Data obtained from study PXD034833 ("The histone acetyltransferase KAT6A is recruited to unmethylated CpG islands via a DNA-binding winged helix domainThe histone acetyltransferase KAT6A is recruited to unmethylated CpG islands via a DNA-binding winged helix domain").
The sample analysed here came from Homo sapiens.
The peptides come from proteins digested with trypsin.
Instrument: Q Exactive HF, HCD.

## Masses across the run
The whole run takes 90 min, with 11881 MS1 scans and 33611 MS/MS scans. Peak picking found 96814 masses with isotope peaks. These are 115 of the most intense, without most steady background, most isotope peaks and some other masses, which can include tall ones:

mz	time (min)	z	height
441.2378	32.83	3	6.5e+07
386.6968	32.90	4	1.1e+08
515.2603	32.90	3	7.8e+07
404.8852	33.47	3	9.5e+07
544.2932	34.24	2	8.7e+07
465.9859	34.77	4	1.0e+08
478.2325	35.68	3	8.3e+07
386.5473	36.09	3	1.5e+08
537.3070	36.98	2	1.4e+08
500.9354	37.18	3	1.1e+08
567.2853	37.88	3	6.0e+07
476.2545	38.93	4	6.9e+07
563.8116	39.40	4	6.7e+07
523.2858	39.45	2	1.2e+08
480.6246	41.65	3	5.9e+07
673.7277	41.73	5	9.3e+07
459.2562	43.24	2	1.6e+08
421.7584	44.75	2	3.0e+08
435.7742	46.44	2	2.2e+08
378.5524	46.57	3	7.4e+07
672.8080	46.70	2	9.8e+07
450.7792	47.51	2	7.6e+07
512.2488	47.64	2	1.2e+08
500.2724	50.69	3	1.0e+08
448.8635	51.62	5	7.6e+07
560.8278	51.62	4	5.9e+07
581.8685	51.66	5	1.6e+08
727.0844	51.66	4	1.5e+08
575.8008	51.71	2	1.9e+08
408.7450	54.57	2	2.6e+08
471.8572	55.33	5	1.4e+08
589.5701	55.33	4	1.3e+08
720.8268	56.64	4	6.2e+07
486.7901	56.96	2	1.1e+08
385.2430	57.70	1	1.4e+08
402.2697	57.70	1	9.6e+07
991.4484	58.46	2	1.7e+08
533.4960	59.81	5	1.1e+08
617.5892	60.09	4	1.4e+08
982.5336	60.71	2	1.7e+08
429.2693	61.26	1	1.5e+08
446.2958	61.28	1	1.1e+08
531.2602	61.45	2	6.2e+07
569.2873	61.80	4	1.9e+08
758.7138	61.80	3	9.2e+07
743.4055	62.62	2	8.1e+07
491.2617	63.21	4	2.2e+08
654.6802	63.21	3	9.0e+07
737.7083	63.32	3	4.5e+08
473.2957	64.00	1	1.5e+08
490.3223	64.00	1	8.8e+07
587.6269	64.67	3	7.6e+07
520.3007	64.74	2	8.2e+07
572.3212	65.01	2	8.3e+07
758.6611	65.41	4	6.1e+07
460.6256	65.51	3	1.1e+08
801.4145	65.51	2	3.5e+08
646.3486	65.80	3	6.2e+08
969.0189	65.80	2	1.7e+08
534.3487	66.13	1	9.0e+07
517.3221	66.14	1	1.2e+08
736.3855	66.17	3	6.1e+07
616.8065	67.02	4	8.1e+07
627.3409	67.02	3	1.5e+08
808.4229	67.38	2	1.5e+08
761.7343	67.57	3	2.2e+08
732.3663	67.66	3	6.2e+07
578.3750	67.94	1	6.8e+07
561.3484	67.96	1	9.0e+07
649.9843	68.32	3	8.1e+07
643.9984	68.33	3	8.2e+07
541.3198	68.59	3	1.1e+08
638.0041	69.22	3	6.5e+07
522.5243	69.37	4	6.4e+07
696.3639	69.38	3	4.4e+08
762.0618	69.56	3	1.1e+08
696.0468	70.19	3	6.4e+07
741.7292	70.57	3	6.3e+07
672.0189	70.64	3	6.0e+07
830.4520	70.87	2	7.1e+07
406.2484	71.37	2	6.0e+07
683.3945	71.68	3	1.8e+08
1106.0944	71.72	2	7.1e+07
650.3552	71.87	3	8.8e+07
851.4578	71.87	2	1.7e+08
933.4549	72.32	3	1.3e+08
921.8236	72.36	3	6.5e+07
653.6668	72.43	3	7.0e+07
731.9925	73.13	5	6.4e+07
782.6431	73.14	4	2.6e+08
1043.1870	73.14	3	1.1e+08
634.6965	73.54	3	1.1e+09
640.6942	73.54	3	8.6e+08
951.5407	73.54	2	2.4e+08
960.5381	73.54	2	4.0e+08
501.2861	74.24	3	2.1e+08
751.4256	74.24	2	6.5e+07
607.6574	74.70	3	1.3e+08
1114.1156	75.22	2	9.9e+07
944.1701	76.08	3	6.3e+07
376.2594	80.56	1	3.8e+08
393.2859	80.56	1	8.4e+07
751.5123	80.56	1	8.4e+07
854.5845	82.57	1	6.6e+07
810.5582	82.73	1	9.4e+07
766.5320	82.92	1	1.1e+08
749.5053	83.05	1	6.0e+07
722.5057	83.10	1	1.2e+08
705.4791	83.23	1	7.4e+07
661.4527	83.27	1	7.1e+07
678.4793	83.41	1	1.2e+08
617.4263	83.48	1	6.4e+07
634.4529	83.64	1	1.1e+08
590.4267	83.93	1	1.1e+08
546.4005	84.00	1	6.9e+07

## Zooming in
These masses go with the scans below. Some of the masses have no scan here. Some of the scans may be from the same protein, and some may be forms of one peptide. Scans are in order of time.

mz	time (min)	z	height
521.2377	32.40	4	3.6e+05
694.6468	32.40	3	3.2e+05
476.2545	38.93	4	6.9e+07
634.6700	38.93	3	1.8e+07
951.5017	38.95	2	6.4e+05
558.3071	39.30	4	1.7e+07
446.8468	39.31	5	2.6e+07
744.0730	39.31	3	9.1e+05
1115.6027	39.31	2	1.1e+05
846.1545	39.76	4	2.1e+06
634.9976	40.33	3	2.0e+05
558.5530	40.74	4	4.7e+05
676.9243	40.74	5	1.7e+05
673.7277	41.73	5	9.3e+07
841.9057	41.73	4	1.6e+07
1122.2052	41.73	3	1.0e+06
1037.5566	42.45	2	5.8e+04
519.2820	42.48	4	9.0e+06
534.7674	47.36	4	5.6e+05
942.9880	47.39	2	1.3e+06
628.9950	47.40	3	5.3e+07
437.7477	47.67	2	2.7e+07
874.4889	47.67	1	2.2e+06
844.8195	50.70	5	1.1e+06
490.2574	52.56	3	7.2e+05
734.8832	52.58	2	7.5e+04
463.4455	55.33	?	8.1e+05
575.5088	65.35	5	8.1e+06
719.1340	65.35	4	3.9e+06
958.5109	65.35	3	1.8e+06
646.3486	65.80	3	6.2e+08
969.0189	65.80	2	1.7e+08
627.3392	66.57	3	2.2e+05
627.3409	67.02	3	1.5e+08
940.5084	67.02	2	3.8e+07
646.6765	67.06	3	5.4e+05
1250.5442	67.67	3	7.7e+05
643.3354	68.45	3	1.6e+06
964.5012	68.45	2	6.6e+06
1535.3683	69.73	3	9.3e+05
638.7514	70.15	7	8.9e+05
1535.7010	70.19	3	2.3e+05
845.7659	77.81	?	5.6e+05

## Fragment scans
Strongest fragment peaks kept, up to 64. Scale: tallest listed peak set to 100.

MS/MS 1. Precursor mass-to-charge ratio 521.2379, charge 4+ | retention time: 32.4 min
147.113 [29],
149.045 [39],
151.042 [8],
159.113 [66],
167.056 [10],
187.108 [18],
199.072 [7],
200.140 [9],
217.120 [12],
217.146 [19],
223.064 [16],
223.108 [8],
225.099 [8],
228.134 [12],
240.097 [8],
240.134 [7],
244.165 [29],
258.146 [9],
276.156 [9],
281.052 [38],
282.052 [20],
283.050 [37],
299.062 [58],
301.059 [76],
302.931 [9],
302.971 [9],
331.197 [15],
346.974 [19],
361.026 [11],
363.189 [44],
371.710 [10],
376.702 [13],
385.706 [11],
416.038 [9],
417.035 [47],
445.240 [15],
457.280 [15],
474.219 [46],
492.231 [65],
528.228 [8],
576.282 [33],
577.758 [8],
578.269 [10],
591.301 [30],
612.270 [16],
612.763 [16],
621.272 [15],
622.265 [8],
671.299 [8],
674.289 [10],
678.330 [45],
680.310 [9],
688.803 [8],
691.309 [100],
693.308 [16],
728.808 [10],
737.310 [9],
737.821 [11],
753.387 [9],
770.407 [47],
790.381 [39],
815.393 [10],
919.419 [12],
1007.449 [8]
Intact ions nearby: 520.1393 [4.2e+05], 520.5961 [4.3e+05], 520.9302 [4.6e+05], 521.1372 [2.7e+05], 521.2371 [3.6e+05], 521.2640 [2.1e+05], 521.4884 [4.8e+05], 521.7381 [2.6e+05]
Match: SVSHENKEQDSYSVESEK, 0.99
Fragment annotation:
m/z 147.11: y1
m/z 159.11: a2
m/z 187.11: b2
m/z 258.15: y2-H2O
m/z 276.16: y2
m/z 363.19: y3
m/z 474.22: y4-H2O
m/z 492.23: y4
m/z 577.76: b10^2
m/z 591.30: y5
m/z 612.27: b11-H2O^2
m/z 612.76: b11-NH3^2
m/z 621.27: b11^2
m/z 678.33: y6
m/z 737.31: b13-H2O^2
Probably co-isolated: KKAEPSEVDMNSPK, charge 3, m/z 520.60; its peaks: y2 244.17, y3 331.20, y4 445.24, b4 457.28, y5 576.28, y6 691.31, b7 770.41, y7 790.38, y8 919.42

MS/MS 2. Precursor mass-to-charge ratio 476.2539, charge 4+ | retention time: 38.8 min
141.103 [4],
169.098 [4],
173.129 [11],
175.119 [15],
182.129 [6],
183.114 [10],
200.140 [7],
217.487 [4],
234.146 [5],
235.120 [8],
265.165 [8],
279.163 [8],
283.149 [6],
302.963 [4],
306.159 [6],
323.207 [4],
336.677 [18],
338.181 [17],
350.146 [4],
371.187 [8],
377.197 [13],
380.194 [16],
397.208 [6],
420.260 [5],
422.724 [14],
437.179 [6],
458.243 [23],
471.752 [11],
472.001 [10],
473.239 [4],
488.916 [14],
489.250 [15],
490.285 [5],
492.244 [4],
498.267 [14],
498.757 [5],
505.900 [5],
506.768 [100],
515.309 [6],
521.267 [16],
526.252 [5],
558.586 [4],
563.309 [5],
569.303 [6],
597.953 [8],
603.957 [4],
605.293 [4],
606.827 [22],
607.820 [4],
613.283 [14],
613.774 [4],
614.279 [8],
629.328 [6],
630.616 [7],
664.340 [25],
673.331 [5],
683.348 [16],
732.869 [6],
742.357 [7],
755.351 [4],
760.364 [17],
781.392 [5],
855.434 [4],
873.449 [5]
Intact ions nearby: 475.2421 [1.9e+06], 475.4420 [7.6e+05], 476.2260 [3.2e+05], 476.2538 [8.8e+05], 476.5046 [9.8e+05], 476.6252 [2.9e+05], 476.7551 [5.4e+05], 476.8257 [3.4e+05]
Match: QVLPHDSLPANSQPSRR, 0.99
Fragment annotation:
m/z 141.10: internal-PA-CO
m/z 169.10: internal-PA
m/z 175.12: y1
m/z 200.14: a2
m/z 235.12: internal-PH
m/z 279.16: b5-H2O^2
m/z 323.21: b3-H2O
m/z 336.68: b6-H2O^2
m/z 338.18: y9^3
m/z 350.15: internal-PHD
m/z 380.19: b7-H2O^2
m/z 420.26: b4-H2O
m/z 422.72: y7^2
m/z 437.18: internal-PHDS
m/z 458.24: y8^2
m/z 471.75: precursor-H2O^4
m/z 472.00: precursor-NH3^4
m/z 488.92: y13^3
m/z 489.25: y13^3 iso1
m/z 506.77: y9^2
m/z 515.31: y4
m/z 521.27: y14^3
m/z 563.31: y10^2
m/z 606.83: y11^2
m/z 664.34: y12^2
m/z 673.33: b6-NH3
m/z 732.87: y13^2
m/z 760.36: b7-NH3
m/z 781.39: y14^2
m/z 855.43: b16-H2O^2
m/z 873.45: b8-NH3

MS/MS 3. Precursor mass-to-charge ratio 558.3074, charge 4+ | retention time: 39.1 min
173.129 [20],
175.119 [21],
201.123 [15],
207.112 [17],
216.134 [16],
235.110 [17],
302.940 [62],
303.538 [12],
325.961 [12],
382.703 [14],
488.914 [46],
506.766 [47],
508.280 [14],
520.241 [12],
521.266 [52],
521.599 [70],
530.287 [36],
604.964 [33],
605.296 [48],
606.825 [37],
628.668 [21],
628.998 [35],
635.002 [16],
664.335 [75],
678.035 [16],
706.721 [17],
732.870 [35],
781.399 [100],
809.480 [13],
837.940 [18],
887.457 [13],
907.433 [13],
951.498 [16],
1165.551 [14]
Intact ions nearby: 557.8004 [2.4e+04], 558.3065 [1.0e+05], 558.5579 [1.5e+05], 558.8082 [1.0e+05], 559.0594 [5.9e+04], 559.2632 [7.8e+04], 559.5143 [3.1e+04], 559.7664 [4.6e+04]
Against scan 2, this peptide measures about 328.21 Da heavier. Shared peaks include scan 2's y1, y9^2, y11^2, y12^2, y13^2, y13^3, y14^2 and y14^3.
Match: LSKQVLPHDSLPANSQPSRR, 0.99
Fragment annotation:
m/z 173.13: a2
m/z 175.12: y1
m/z 201.12: b2
m/z 216.13: internal-SK
m/z 488.91: y13^3
m/z 506.77: y9^2
m/z 508.28: y18^4
m/z 521.27: y14^3
m/z 521.60: y14^3 iso1
m/z 606.83: y11^2
m/z 664.34: y12^2
m/z 732.87: y13^2
m/z 781.40: y14^2
m/z 837.94: y15^2
m/z 951.50: y17^2

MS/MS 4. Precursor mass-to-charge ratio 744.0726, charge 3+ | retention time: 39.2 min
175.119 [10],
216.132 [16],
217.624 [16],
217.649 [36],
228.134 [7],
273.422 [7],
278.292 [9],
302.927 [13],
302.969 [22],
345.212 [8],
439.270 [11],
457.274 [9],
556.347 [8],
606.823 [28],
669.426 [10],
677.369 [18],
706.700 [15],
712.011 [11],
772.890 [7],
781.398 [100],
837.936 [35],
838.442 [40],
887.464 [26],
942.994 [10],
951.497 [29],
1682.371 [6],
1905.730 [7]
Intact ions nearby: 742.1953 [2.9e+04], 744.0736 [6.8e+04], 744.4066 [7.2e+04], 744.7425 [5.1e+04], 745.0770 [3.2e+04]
The same neutral mass as scan 3, at another charge and at about the same time. Recurring here: that scan's y1, y11^2, y14^2, y15^2 and y17^2.
Match: LSKQVLPHDSLPANSQPSRR, 0.90
Fragment annotation:
m/z 175.12: y1
m/z 216.13: internal-SK
m/z 228.13: internal-QV
m/z 439.27: b4-H2O
m/z 457.27: b4
m/z 556.35: b5
m/z 606.82: y11^2
m/z 669.43: b6
m/z 677.37: y18^3
m/z 772.89: y14-NH3^2
m/z 781.40: y14^2
m/z 837.94: y15^2
m/z 838.44: y15^2 iso1
m/z 887.46: y16^2
m/z 942.99: y17-NH3^2
m/z 951.50: y17^2

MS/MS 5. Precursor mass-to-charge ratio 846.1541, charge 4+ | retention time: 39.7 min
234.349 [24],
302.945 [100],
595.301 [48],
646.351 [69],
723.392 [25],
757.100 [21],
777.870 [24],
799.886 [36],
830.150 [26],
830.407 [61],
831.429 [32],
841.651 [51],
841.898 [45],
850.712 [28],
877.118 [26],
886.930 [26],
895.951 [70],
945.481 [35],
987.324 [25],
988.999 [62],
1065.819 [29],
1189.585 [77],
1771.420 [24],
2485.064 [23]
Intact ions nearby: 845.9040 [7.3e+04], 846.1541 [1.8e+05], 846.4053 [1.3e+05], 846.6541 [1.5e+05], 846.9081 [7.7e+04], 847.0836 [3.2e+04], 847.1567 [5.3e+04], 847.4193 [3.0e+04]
Match: SVSHENKEQDSYSVESEKKPEVM(ox)APVSSTR via the M+1 peak, 0.60; or anything else, 0.40
Fragment annotation:
m/z 595.30: y11^2
m/z 646.35: y6
m/z 723.39: y13^2
m/z 831.43: y15^2
m/z 841.65: precursor-NH3^4
m/z 841.90: precursor-NH3^4 iso1
m/z 895.95: y16^2
m/z 945.48: y17^2
m/z 989.00: y18^2
m/z 1189.59: y11

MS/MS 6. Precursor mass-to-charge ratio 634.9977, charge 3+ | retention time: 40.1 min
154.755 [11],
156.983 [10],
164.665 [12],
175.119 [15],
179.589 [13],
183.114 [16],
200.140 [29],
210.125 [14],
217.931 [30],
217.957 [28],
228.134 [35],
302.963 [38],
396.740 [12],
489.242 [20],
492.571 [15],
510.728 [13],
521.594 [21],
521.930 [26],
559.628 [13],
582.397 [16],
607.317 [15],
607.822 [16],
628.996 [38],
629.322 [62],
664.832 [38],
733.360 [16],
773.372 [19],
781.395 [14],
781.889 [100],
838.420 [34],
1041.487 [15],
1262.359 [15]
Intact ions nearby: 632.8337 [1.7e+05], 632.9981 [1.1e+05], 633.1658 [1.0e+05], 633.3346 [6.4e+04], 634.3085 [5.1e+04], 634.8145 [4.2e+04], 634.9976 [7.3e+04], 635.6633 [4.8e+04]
Match: QVLPHDSLPANSQ(deam)PSRR, 0.20; or QVLPHDSLPAN(deam)SQPSRR, 0.20; or anything else, 0.60
Fragment annotation (top candidate):
m/z 175.12: y1
m/z 200.14: a2
m/z 210.13: b2-H2O
m/z 228.13: b2
m/z 521.59: y14^3
m/z 521.93: y14^3 iso1
m/z 607.32: y11^2
m/z 607.82: y11^2 iso1
m/z 629.00: precursor-H2O^3
m/z 629.32: precursor-NH3^3
m/z 664.83: y12^2
m/z 733.36: y13^2
m/z 773.37: y14-NH3^2
m/z 781.89: y14^2

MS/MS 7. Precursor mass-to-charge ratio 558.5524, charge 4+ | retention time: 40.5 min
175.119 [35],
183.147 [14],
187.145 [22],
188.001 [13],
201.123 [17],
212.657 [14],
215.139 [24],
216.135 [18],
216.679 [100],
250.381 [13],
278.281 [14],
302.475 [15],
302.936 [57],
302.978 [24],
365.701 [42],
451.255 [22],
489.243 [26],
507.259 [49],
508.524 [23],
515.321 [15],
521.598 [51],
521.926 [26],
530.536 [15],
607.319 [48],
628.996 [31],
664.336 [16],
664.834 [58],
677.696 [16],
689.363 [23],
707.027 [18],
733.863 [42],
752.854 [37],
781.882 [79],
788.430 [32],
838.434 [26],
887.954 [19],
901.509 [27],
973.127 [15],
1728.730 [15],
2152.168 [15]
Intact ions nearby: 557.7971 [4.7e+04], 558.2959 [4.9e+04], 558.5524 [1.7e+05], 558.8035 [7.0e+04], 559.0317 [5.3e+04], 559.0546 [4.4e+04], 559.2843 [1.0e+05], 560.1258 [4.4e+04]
Against scan 3, this peptide measures about 0.98 Da heavier. Shared peaks include scan 3's b2 and y1. Shifted by that mass, divided by the ion's charge: that scan's y9^2 to 507.26, y11^2 to 607.32, y12^2 to 664.83, y13^3 to 489.24, y14^2 to 781.88.
Match: LSKQVLPHDSLPAN(deam)SQPSRR, 0.95
Fragment annotation:
m/z 175.12: y1
m/z 201.12: b2
m/z 365.70: y6^2
m/z 489.24: y13^3
m/z 507.26: y9^2
m/z 508.52: y18^4
m/z 521.60: y14^3
m/z 607.32: y11^2
m/z 664.83: y12^2
m/z 677.70: y18^3
m/z 781.88: y14^2
m/z 838.43: y15^2
m/z 887.95: y16^2

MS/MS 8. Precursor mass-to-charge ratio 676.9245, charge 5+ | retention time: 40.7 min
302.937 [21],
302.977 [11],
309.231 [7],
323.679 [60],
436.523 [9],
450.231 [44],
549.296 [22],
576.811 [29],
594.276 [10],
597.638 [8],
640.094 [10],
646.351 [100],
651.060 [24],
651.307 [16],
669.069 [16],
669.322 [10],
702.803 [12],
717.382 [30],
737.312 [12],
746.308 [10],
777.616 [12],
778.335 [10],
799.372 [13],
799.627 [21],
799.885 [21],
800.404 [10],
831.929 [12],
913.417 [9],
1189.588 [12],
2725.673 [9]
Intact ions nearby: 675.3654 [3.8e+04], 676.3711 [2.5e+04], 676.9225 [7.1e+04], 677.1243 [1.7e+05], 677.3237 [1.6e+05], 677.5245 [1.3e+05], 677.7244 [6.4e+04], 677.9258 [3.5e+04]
Match: SVSHENKEQDSYSVESEKKPEVM(ox)APVSSTR, 0.90
Fragment annotation:
m/z 323.68: y6^2
m/z 450.23: y4
m/z 549.30: y5
m/z 597.64: y16^3
m/z 646.35: y6
m/z 702.80: b12^2
m/z 717.38: y7
m/z 737.31: b13-H2O^2
m/z 746.31: b13^2
m/z 1189.59: y11

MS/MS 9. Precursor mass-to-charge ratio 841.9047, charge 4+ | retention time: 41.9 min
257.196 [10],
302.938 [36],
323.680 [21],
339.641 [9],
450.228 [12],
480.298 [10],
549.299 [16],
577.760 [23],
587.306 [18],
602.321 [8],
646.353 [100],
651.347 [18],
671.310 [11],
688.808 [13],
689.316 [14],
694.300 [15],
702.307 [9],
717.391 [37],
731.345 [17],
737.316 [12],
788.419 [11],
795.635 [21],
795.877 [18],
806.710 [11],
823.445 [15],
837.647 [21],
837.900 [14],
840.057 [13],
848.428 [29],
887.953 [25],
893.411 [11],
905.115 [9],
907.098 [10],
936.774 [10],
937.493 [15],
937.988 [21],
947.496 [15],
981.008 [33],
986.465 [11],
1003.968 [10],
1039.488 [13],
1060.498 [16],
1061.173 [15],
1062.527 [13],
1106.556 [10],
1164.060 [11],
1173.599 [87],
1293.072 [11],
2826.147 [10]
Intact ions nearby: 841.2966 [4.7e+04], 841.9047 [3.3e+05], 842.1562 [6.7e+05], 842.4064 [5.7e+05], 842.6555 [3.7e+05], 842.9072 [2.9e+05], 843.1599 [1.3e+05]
Against scan 8, this peptide measures about 16.00 Da lighter. Recurring here: scan 8's y4, y5, y6, y6^2 and y7. Moved by the same mass: scan 8's y11 to 1173.60.
Match: SVSHENKEQDSYSVESEKKPEVMAPVSSTR, 0.99
Fragment annotation:
m/z 257.20: internal-KK
m/z 323.68: y6^2
m/z 450.23: y4
m/z 549.30: y5
m/z 577.76: b10^2
m/z 587.31: y11^2
m/z 646.35: y6
m/z 651.35: y12^2
m/z 694.30: b12-NH3^2
m/z 717.39: y7
m/z 731.35: b19^3
m/z 737.32: b13-H2O^2
m/z 806.71: b21^3
m/z 823.45: y15^2
m/z 837.65: precursor-NH3^4
m/z 837.90: precursor-NH3^4 iso1
m/z 848.43: y8
m/z 887.95: y16^2
m/z 893.41: b8-H2O
m/z 907.10: b24^3
m/z 937.49: y17^2
m/z 937.99: y17^2 iso1
m/z 947.50: y9
m/z 981.01: y18^2
m/z 1039.49: b9
m/z 1062.53: y19^2
m/z 1173.60: y11

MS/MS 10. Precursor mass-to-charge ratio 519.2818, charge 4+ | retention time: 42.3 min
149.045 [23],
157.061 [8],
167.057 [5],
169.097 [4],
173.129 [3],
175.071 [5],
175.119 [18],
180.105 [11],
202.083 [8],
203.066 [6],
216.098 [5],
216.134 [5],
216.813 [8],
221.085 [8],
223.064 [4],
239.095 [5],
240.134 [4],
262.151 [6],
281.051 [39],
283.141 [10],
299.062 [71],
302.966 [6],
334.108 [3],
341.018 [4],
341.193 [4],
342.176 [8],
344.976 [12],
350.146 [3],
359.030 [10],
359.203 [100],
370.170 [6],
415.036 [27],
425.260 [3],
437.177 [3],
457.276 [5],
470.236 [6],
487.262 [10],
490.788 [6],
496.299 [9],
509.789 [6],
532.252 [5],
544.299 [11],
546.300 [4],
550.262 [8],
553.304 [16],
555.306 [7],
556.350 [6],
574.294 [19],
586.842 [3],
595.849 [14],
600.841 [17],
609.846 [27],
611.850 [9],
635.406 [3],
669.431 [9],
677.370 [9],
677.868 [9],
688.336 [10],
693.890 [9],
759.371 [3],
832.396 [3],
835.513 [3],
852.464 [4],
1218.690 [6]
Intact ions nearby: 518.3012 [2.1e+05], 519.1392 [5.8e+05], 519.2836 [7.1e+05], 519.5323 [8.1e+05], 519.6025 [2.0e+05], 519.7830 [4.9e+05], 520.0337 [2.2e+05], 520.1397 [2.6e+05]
Against scan 4, this peptide measures about 156.10 Da lighter. The peaks in common include scan 4's b4, b5, b6 and y1.
Match: LSKQVLPHDSLPANSQPSR, 0.99
Fragment annotation:
m/z 169.10: internal-PA
m/z 173.13: a2
m/z 175.07: internal-DS-CO
m/z 175.12: y1
m/z 180.11: y3^2
m/z 202.08: internal-NS
m/z 203.07: internal-DS
m/z 216.10: internal-SQ
m/z 216.13: internal-SK
m/z 262.15: y2
m/z 283.14: internal-PAN
m/z 341.19: y3-H2O
m/z 342.18: y3-NH3
m/z 350.15: internal-PHD
m/z 359.20: y3
m/z 370.17: internal-PANS
m/z 437.18: internal-PHDS
m/z 457.28: b4
m/z 470.24: y4-NH3
m/z 487.26: y4
m/z 509.79: b9^2
m/z 544.30: b10-H2O^2
m/z 550.26: internal-PHDSL
m/z 553.30: b10^2
m/z 556.35: b5
m/z 574.29: y5
m/z 600.84: b11-H2O^2
m/z 609.85: b11^2
m/z 669.43: b6
m/z 688.34: y6
m/z 693.89: b13^2
m/z 759.37: y7
m/z 1218.69: b11

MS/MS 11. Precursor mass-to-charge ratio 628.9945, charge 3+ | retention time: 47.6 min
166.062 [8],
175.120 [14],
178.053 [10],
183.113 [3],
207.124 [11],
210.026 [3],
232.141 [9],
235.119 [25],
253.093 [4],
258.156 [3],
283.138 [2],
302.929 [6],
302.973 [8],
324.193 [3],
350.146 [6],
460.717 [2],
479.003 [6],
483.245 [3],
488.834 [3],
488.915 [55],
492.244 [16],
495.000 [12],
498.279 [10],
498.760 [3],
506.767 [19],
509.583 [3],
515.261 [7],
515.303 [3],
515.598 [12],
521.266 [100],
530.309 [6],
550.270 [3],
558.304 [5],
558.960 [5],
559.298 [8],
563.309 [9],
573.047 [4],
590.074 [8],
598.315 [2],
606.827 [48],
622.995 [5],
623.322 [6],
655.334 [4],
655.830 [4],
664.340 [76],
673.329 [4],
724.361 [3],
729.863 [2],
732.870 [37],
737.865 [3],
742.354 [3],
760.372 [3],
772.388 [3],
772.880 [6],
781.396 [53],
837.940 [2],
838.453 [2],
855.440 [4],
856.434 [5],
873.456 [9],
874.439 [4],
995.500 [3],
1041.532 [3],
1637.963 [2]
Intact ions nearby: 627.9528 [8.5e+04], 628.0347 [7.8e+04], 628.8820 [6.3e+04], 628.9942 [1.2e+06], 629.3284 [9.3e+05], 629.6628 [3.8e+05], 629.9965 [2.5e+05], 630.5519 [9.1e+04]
Compared with scan 2, the neutral mass is about 17.02 Da lighter. The peaks in common include scan 2's y1, y4, y9^2, y10^2, y11^2, y12^2, y13^2 and y14^2.
Match: (pyro)-QVLPHDSLPANSQPSRR, 0.99
Fragment annotation:
m/z 175.12: y1
m/z 183.11: a2
m/z 207.12: internal-PH-CO
m/z 235.12: internal-PH
m/z 253.09: internal-HD
m/z 258.16: y4^2
m/z 283.14: internal-PAN
m/z 324.19: b3
m/z 350.15: internal-PHD
m/z 498.28: y4-NH3
m/z 506.77: y9^2
m/z 515.30: y4
m/z 521.27: b10^2
m/z 530.31: a5
m/z 558.30: b5
m/z 558.96: y15^3
m/z 559.30: y15^3 iso1
m/z 563.31: y10^2
m/z 598.32: y11-NH3^2
m/z 606.83: y11^2
m/z 623.00: precursor-H2O^3
m/z 623.32: precursor-NH3^3
m/z 655.33: y12-H2O^2
m/z 655.83: y12-NH3^2
m/z 664.34: y12^2
m/z 673.33: b6
m/z 724.36: y13-NH3^2
m/z 732.87: y13^2
m/z 742.35: b7-H2O
m/z 760.37: b7
m/z 772.39: y14-H2O^2
m/z 772.88: y14-NH3^2
m/z 781.40: y14^2
m/z 837.94: y15^2
m/z 855.44: b8-H2O
m/z 856.43: b8-NH3
m/z 873.46: b8
m/z 995.50: y9-NH3
m/z 1041.53: b10

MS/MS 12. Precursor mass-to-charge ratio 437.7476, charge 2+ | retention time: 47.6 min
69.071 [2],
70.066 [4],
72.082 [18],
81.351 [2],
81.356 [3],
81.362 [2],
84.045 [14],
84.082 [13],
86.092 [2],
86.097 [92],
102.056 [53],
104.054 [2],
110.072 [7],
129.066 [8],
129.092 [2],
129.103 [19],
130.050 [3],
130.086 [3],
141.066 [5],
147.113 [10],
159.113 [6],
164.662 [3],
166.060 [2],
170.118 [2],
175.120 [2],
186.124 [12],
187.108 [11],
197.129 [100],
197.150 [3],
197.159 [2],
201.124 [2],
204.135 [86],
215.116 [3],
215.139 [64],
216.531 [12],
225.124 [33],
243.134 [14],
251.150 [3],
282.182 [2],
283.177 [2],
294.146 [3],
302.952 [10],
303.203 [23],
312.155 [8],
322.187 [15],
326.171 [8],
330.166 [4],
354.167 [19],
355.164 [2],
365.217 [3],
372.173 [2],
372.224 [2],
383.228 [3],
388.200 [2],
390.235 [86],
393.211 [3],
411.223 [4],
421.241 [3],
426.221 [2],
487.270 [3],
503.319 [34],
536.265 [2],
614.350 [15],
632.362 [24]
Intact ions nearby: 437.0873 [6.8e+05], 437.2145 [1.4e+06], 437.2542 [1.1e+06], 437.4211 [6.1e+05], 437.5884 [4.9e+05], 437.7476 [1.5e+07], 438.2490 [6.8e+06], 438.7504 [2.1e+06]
Match: ELEISVGK, 0.99
Fragment annotation:
m/z 72.08: immonium V
m/z 84.05: immonium E-H2O
m/z 84.08: immonium K-NH3
m/z 86.10: immonium L/I
m/z 102.06: a1
m/z 129.10: y1-H2O
m/z 130.09: y1-NH3
m/z 147.11: y1
m/z 186.12: y2-H2O
m/z 187.11: y2-NH3
m/z 201.12: internal-IS
m/z 204.14: y2
m/z 215.14: a2
m/z 225.12: b2-H2O
m/z 243.13: b2
m/z 303.20: y3
m/z 312.16: internal-EIS-H2O
m/z 330.17: internal-EIS
m/z 354.17: b3-H2O
m/z 372.17: b3
m/z 372.22: y4-H2O
m/z 390.24: y4
m/z 503.32: y5
m/z 614.35: y6-H2O
m/z 632.36: y6

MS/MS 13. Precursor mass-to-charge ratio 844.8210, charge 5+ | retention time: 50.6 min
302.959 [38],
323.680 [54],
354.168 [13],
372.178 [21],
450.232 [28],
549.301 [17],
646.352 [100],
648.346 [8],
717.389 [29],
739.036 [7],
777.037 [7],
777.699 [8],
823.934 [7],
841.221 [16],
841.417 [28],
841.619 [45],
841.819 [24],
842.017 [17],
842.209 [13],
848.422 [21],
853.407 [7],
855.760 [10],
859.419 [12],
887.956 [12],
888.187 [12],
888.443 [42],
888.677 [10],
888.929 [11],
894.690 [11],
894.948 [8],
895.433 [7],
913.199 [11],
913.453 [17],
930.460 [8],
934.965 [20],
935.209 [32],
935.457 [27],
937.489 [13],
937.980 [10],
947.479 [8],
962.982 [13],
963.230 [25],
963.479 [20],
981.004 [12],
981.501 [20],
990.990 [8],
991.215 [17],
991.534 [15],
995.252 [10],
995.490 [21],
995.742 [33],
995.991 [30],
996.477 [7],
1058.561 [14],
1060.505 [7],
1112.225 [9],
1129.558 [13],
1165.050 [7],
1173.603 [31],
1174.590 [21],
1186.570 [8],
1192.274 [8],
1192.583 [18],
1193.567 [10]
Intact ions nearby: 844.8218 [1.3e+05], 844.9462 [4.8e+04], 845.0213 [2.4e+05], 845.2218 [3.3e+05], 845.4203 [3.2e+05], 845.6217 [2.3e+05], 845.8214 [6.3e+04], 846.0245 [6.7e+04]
Compared with scan 9, this peptide measures about 855.48 Da heavier. The peaks in common include scan 9's y6, y6^2, y7, y8, y11, y16^2, y17^2 and y18^2.
Match: ELEISVGKSVSHENKEQDSYSVESEKKPEVMAPVSSTR, 0.90
Fragment annotation:
m/z 323.68: y6^2
m/z 354.17: b3-H2O
m/z 372.18: b3
m/z 450.23: y4
m/z 549.30: y5
m/z 646.35: y6
m/z 717.39: y7
m/z 841.22: precursor-H2O^5
m/z 841.42: precursor-NH3^5
m/z 841.62: precursor-NH3^5 iso1
m/z 841.82: precursor-NH3^5 iso2
m/z 842.02: precursor-NH3^5 iso3
m/z 848.42: y8
m/z 887.96: y16^2
m/z 937.49: y17^2
m/z 981.00: y18^2
m/z 981.50: y18^2 iso1
m/z 1165.05: b21-H2O^2
m/z 1173.60: y11

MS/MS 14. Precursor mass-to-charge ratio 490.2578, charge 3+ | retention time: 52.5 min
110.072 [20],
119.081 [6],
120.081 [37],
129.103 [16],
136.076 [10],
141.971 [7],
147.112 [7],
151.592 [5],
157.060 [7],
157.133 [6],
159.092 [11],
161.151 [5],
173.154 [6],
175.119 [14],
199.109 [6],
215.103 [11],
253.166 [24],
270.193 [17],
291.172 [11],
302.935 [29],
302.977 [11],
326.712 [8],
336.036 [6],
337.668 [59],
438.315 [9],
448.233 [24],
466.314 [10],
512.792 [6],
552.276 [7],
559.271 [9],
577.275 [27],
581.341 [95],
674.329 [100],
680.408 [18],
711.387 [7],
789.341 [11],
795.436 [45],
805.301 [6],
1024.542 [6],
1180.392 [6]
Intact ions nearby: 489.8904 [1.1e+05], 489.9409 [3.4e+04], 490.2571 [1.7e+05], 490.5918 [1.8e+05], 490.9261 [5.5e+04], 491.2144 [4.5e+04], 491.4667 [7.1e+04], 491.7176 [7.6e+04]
Match: LRPVDVDPEC(cam)LR, 0.99
Fragment annotation:
m/z 175.12: y1
m/z 215.10: internal-VD
m/z 253.17: b2-NH3
m/z 270.19: b2
m/z 291.17: b5^2
m/z 337.67: y5^2
m/z 438.32: a4
m/z 448.23: y3
m/z 466.31: b4
m/z 559.27: y4-H2O
m/z 577.28: y4
m/z 581.34: b5
m/z 674.33: y5
m/z 680.41: b6
m/z 795.44: b7

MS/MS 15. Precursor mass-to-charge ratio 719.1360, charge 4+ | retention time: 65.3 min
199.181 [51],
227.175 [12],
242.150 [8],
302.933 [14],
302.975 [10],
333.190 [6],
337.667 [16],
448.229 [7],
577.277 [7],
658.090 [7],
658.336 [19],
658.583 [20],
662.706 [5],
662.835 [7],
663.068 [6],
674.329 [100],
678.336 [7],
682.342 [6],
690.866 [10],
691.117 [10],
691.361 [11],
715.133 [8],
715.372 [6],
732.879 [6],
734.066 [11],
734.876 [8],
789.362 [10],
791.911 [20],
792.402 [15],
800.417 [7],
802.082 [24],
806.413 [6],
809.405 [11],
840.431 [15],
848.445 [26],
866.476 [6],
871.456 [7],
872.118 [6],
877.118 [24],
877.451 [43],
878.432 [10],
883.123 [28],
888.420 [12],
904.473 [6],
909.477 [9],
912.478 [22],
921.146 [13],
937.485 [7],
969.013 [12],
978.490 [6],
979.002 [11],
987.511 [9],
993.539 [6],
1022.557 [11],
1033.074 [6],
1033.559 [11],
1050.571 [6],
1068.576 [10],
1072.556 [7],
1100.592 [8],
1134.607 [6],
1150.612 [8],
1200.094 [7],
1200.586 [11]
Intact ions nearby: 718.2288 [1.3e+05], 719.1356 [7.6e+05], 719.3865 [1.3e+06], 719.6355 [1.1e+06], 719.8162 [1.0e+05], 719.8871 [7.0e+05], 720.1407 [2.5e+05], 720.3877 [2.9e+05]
Compared with scan 14, the neutral mass is about 1404.76 Da heavier. Shared peaks include that scan's y3, y4, y5 and y5^2. Moved by the same mass, divided by the ion's charge: that scan's b5^2 to 993.54 (b17^2 here).
Match: LIQDHMAKLQLNLRPVDVDPEC(cam)LR, 0.99
Fragment annotation:
m/z 199.18: a2
m/z 227.18: b2
m/z 242.15: internal-IQ
m/z 337.67: y5^2
m/z 448.23: y3
m/z 577.28: y4
m/z 662.71: b17^3
m/z 674.33: y5
m/z 678.34: y11^2
m/z 734.07: b19^3
m/z 734.88: y12^2
m/z 789.36: y6
m/z 791.91: y13^2
m/z 802.08: y20^3
m/z 809.41: b7
m/z 840.43: y21^3
m/z 848.45: y14^2
m/z 883.12: y22^3
m/z 888.42: y7
m/z 912.48: y15^2
m/z 937.49: b8
m/z 969.01: y16^2
m/z 993.54: b17^2
m/z 1033.07: y17^2
m/z 1033.56: b9-NH3
m/z 1050.57: b9
m/z 1068.58: y18^2
m/z 1100.59: b19^2

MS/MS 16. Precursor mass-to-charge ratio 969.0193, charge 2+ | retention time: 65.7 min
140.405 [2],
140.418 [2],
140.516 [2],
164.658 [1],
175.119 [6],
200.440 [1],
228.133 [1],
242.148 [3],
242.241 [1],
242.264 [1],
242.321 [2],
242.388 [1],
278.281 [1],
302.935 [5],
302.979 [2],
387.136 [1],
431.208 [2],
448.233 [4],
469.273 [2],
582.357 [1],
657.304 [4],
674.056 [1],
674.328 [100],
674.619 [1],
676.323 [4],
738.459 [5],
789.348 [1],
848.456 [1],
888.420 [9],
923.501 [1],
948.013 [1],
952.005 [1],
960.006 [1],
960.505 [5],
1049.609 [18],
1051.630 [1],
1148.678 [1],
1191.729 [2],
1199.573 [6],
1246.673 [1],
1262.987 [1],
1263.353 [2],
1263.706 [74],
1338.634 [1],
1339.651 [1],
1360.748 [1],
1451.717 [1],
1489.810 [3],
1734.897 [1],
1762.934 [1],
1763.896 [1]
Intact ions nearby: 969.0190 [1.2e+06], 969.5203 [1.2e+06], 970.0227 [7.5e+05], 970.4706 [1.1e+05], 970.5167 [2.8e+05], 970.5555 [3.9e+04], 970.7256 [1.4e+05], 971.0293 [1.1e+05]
Compared with scan 14, this peptide measures about 468.27 Da heavier. The peaks in common include scan 14's y1, y3 and y5. Shifted by that mass: scan 14's b2 to 738.46 (b6 here), b5 to 1049.61 (b9 here), b6 to 1148.68 (b10 here), b7 to 1263.71 (b11 here).
Match: LQLNLRPVDVDPEC(cam)LR, 0.99
Fragment annotation:
m/z 175.12: y1
m/z 228.13: internal-LN
m/z 242.15: b2
m/z 431.21: y3-NH3
m/z 448.23: y3
m/z 469.27: b4
m/z 582.36: b5
m/z 657.30: y5-NH3
m/z 674.33: y5
m/z 738.46: b6
m/z 789.35: y6
m/z 848.46: y14^2
m/z 888.42: y7
m/z 960.01: precursor-H2O^2
m/z 960.51: precursor-NH3^2
m/z 1049.61: b9
m/z 1148.68: b10
m/z 1199.57: y10
m/z 1246.67: b11-NH3
m/z 1263.71: b11
m/z 1338.63: y11-NH3
m/z 1360.75: b12
m/z 1451.72: y12-NH3
m/z 1489.81: b13
m/z 1762.93: b15

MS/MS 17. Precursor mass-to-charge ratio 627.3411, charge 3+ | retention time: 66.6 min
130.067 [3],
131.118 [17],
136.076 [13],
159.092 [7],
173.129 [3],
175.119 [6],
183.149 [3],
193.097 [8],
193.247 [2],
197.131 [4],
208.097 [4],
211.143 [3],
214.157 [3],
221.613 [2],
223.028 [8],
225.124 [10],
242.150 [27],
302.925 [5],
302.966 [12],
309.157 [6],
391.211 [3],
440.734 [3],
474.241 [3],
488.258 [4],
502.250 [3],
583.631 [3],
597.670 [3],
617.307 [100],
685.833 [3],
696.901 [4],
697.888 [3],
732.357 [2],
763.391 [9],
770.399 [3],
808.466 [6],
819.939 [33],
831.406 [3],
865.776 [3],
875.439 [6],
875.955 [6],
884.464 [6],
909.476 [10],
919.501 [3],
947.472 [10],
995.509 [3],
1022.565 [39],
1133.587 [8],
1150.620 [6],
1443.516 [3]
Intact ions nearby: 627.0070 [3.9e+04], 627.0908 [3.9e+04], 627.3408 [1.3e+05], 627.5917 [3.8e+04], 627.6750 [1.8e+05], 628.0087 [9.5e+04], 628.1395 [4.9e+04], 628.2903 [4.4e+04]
Against scan 16, the neutral mass is about 57.02 Da lighter. Recurring here: that scan's b2 and y1. Moved by the same mass, divided by the ion's charge: that scan's y3 to 391.21, y5 to 617.31, y7 to 831.41, y14^2 to 819.94.
Match: LQLNLRPVDVDPECLR, 0.90
Fragment annotation:
m/z 175.12: y1
m/z 214.16: a2
m/z 225.12: b2-NH3
m/z 242.15: b2
m/z 309.16: y5^2
m/z 391.21: y3
m/z 502.25: y4-H2O
m/z 617.31: y5
m/z 763.39: y13^2
m/z 819.94: y14^2
m/z 831.41: y7
m/z 875.44: y15-NH3^2

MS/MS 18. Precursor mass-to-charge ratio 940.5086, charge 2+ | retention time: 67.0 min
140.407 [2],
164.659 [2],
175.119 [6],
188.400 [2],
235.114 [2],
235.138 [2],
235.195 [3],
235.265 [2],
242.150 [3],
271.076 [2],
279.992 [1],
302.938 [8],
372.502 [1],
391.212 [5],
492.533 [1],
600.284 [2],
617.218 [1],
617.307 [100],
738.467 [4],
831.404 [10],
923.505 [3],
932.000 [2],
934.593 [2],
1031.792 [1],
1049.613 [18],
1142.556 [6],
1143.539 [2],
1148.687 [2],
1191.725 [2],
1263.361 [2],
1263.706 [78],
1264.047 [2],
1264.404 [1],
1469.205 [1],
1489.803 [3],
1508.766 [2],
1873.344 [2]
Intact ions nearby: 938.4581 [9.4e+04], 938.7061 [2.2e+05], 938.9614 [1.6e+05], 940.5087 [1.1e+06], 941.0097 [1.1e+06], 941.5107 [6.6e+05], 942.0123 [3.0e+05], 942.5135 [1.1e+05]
Same neutral mass as scan 17, in a different charge state and at about the same time. The peaks in common include scan 17's b2, y1, y3, y5 and y7.
Match: LQLNLRPVDVDPECLR, 0.99
Fragment annotation:
m/z 175.12: y1
m/z 242.15: b2
m/z 391.21: y3
m/z 600.28: y5-NH3
m/z 617.31: y5
m/z 738.47: b6
m/z 831.40: y7
m/z 932.00: precursor-NH3^2
m/z 934.59: b8
m/z 1049.61: b9
m/z 1142.56: y10
m/z 1148.69: b10
m/z 1263.71: b11
m/z 1489.80: b13
m/z 1508.77: y13-NH3

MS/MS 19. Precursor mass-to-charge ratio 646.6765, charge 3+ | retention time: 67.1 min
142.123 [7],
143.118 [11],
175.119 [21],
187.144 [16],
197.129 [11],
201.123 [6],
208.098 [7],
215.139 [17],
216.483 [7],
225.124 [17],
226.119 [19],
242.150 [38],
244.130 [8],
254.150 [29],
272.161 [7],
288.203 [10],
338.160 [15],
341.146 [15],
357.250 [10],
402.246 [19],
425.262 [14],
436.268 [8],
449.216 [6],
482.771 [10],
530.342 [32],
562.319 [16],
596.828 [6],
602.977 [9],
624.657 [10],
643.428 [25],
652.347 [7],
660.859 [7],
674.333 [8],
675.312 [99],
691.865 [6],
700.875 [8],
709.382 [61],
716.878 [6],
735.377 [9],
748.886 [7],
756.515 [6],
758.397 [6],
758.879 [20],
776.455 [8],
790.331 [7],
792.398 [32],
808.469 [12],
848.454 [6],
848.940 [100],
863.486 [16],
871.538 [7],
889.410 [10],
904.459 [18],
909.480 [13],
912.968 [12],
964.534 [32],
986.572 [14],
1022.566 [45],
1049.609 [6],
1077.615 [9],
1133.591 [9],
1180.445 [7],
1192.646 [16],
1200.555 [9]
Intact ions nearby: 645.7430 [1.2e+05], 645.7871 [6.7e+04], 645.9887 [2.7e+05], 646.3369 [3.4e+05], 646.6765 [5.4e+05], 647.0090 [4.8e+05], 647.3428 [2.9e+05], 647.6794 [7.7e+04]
Match: unknown

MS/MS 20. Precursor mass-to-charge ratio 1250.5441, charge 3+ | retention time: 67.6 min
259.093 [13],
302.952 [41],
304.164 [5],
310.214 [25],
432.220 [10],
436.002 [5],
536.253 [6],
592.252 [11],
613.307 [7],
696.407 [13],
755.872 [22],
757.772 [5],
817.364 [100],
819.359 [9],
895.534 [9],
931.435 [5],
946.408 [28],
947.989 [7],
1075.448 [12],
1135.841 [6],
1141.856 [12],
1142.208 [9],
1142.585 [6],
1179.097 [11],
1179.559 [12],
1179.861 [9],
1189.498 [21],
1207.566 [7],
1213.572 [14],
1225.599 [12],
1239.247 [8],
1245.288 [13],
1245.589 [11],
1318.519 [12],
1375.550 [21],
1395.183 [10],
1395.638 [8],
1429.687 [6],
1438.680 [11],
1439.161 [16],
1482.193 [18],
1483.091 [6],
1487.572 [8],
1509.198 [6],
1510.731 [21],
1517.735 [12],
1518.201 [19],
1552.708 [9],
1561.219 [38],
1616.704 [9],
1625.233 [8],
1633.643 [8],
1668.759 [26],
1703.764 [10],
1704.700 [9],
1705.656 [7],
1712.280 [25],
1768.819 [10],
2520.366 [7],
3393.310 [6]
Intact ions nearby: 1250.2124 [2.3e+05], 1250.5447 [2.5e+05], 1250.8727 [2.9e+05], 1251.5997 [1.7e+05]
Match: WTPVIVSNSVVSEEEEEEAEEGENEEPQC(cam)QER via the M+2 peak, 0.90
Fragment annotation:
m/z 304.16: y2
m/z 310.21: internal-PVI
m/z 432.22: y3
m/z 592.25: y4
m/z 696.41: b6
m/z 817.36: y6
m/z 946.41: y7
m/z 1075.45: y8
m/z 1189.50: y9
m/z 1318.52: y10
m/z 1375.55: y11
m/z 1483.09: y25^2
m/z 1487.57: y12-NH3
m/z 1510.73: b14-NH3
m/z 1633.64: y13
m/z 1704.70: y14
m/z 1768.82: b16-NH3

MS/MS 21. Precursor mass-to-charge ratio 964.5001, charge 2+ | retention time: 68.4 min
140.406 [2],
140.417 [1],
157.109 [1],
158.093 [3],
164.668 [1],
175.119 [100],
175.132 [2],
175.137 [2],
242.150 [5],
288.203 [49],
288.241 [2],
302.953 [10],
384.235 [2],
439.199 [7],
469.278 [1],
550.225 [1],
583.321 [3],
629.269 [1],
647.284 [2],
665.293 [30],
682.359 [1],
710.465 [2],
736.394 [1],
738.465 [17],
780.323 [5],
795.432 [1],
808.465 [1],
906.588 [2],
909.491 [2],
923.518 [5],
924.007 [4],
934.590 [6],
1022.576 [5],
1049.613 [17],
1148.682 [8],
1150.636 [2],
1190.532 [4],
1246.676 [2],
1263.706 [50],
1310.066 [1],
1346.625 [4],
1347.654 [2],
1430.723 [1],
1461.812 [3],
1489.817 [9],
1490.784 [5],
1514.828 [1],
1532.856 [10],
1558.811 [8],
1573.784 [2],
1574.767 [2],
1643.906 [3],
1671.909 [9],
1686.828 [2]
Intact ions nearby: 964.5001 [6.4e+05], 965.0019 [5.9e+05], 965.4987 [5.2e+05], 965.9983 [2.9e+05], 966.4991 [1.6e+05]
Compared with scan 16, this peptide measures about 9.04 Da lighter. Recurring here: that scan's b2, b4, b6, b9, b10, b11, b13 and y1. Moved by the same mass: scan 16's y3 to 439.20, y5 to 665.29, y6 to 780.32, y10 to 1190.53.
Match: LQLNLRPVDVDPEC(triox)LR, 0.90
Fragment annotation:
m/z 157.11: y1-H2O
m/z 158.09: y1-NH3
m/z 175.12: y1
m/z 242.15: b2
m/z 288.20: y2
m/z 384.24: internal-NLR
m/z 439.20: y3
m/z 469.28: b4
m/z 550.23: y4-H2O
m/z 647.28: y5-H2O
m/z 665.29: y5
m/z 710.47: a6
m/z 736.39: b13-H2O^2
m/z 738.47: b6
m/z 780.32: y6
m/z 906.59: a8
m/z 934.59: b8
m/z 1049.61: b9
m/z 1148.68: b10
m/z 1190.53: y10
m/z 1246.68: b11-NH3
m/z 1263.71: b11
m/z 1346.63: y11
m/z 1461.81: a13
m/z 1489.82: b13
m/z 1573.78: y13
m/z 1686.83: y14

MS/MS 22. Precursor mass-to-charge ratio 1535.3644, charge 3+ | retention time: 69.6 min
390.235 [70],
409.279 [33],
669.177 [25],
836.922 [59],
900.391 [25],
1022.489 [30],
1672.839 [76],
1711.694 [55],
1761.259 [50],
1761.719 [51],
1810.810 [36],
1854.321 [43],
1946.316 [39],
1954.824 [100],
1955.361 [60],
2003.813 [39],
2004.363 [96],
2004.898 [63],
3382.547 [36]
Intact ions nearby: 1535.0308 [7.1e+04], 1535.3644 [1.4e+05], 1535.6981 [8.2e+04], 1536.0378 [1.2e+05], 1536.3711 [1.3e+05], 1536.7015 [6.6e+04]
Match: WTPVIVSNSVVSEEEEEEAEEGEN(deam)EEPQC(cam)QERELEISVGK, 0.45; or anything else, 0.55
Fragment annotation:
m/z 390.24: y4
m/z 409.28: internal-PVIV
m/z 836.92: y14^2
m/z 1672.84: y14
m/z 1711.69: y29^2
m/z 1761.26: y30^2
m/z 1810.81: y31^2
m/z 1854.32: y32^2
m/z 1946.32: y34-NH3^2
m/z 1954.82: y34^2
m/z 2004.36: y35^2

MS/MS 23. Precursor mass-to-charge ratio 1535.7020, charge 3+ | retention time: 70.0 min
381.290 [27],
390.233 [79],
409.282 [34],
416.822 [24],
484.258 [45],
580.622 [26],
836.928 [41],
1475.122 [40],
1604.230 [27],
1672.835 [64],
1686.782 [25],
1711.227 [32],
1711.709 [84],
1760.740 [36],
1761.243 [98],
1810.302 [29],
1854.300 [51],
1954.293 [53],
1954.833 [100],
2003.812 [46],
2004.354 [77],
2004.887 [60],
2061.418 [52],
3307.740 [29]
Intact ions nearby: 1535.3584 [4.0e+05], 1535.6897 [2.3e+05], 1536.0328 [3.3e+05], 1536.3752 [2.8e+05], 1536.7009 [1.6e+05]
Match: WTPVIVSNSVVSEEEEEEAEEGEN(deam)EEPQC(cam)QERELEISVGK via the M+1 peak, 0.30; or WTPVIVSN(deam)SVVSEEEEEEAEEGENEEPQC(cam)QERELEISVGK via the M+1 peak, 0.20; or WTPVIVSNSVVSEEEEEEAEEGENEEPQC(cam)QERELEISVGK via the M+2 peak, 0.10; or anything else, 0.40
Fragment annotation (top candidate):
m/z 390.23: y4
m/z 409.28: internal-PVIV
m/z 484.26: b4
m/z 836.93: y14^2
m/z 1672.84: y14
m/z 1711.71: y29^2
m/z 1761.24: y30^2
m/z 1854.30: y32^2
m/z 1954.83: y34^2
m/z 2004.35: y35^2

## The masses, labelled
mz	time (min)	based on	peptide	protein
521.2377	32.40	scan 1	SVSHENKEQDSYSVESEK	KAT6A
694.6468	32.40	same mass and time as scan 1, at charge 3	SVSHENKEQDSYSVESEK	KAT6A
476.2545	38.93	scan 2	QVLPHDSLPANSQPSRR	KAT6A
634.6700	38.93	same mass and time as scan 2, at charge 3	QVLPHDSLPANSQPSRR	KAT6A
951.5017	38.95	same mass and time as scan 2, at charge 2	QVLPHDSLPANSQPSRR	KAT6A
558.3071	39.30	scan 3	LSKQVLPHDSLPANSQPSRR	KAT6A
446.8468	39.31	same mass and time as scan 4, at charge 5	LSKQVLPHDSLPANSQPSRR	KAT6A
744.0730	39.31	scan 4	LSKQVLPHDSLPANSQPSRR	KAT6A
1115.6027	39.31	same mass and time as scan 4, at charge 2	LSKQVLPHDSLPANSQPSRR	KAT6A
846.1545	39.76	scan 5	SVSHENKEQDSYSVESEKKPEVM(ox)APVSSTR via the M+1 peak (uncertain)	KAT6A, if the peptide is right
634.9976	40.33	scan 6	QVLPHDSLPANSQ(deam)PSRR (only a guess)	KAT6A, if the peptide is right
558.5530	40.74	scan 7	LSKQVLPHDSLPAN(deam)SQPSRR	KAT6A
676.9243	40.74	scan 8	SVSHENKEQDSYSVESEKKPEVM(ox)APVSSTR	KAT6A
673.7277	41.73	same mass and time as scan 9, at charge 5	SVSHENKEQDSYSVESEKKPEVMAPVSSTR	KAT6A
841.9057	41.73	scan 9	SVSHENKEQDSYSVESEKKPEVMAPVSSTR	KAT6A
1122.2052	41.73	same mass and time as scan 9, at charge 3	SVSHENKEQDSYSVESEKKPEVMAPVSSTR	KAT6A
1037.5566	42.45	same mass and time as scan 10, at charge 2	LSKQVLPHDSLPANSQPSR	KAT6A
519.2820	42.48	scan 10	LSKQVLPHDSLPANSQPSR	KAT6A
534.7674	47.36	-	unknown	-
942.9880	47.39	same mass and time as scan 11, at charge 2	(pyro)-QVLPHDSLPANSQPSRR	KAT6A
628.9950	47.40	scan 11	(pyro)-QVLPHDSLPANSQPSRR	KAT6A
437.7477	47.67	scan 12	ELEISVGK	KAT6A
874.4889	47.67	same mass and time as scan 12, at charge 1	ELEISVGK	KAT6A
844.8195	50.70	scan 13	ELEISVGKSVSHENKEQDSYSVESEKKPEVMAPVSSTR	KAT6A
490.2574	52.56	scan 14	LRPVDVDPEC(cam)LR	KAT6A
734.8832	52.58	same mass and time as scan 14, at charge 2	LRPVDVDPEC(cam)LR	KAT6A
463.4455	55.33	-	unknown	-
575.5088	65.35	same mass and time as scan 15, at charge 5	LIQDHMAKLQLNLRPVDVDPEC(cam)LR	KAT6A
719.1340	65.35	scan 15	LIQDHMAKLQLNLRPVDVDPEC(cam)LR	KAT6A
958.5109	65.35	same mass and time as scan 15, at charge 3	LIQDHMAKLQLNLRPVDVDPEC(cam)LR	KAT6A
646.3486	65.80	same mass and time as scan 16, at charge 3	LQLNLRPVDVDPEC(cam)LR	KAT6A
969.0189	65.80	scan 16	LQLNLRPVDVDPEC(cam)LR	KAT6A
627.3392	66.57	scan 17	LQLNLRPVDVDPECLR	KAT6A
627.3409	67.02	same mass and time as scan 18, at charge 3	LQLNLRPVDVDPECLR	KAT6A
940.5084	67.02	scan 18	LQLNLRPVDVDPECLR	KAT6A
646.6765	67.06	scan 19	unknown	-
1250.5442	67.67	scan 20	WTPVIVSNSVVSEEEEEEAEEGENEEPQC(cam)QER via the M+2 peak	KAT6A
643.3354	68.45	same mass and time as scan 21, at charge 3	LQLNLRPVDVDPEC(triox)LR	KAT6A
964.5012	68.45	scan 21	LQLNLRPVDVDPEC(triox)LR	KAT6A
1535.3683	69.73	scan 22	WTPVIVSNSVVSEEEEEEAEEGEN(deam)EEPQC(cam)QERELEISVGK (only a guess)	KAT6A, if the peptide is right
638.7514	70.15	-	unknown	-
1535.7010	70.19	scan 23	WTPVIVSNSVVSEEEEEEAEEGEN(deam)EEPQC(cam)QERELEISVGK via the M+1 peak (only a guess)	KAT6A, if the peptide is right
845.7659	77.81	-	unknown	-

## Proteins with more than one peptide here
- Scans 1, 2, 3, 4, 7, 8, 9, 10, 11, 12, 13, 14, 15, 16, 17, 18, 20 and 21: 11 peptides of Histone acetyltransferase KAT6A (KAT6A, Q92794). These scans cover residues 752-865 of its 2004 residues. Scans 5, 6, 22 and 23 may belong here too.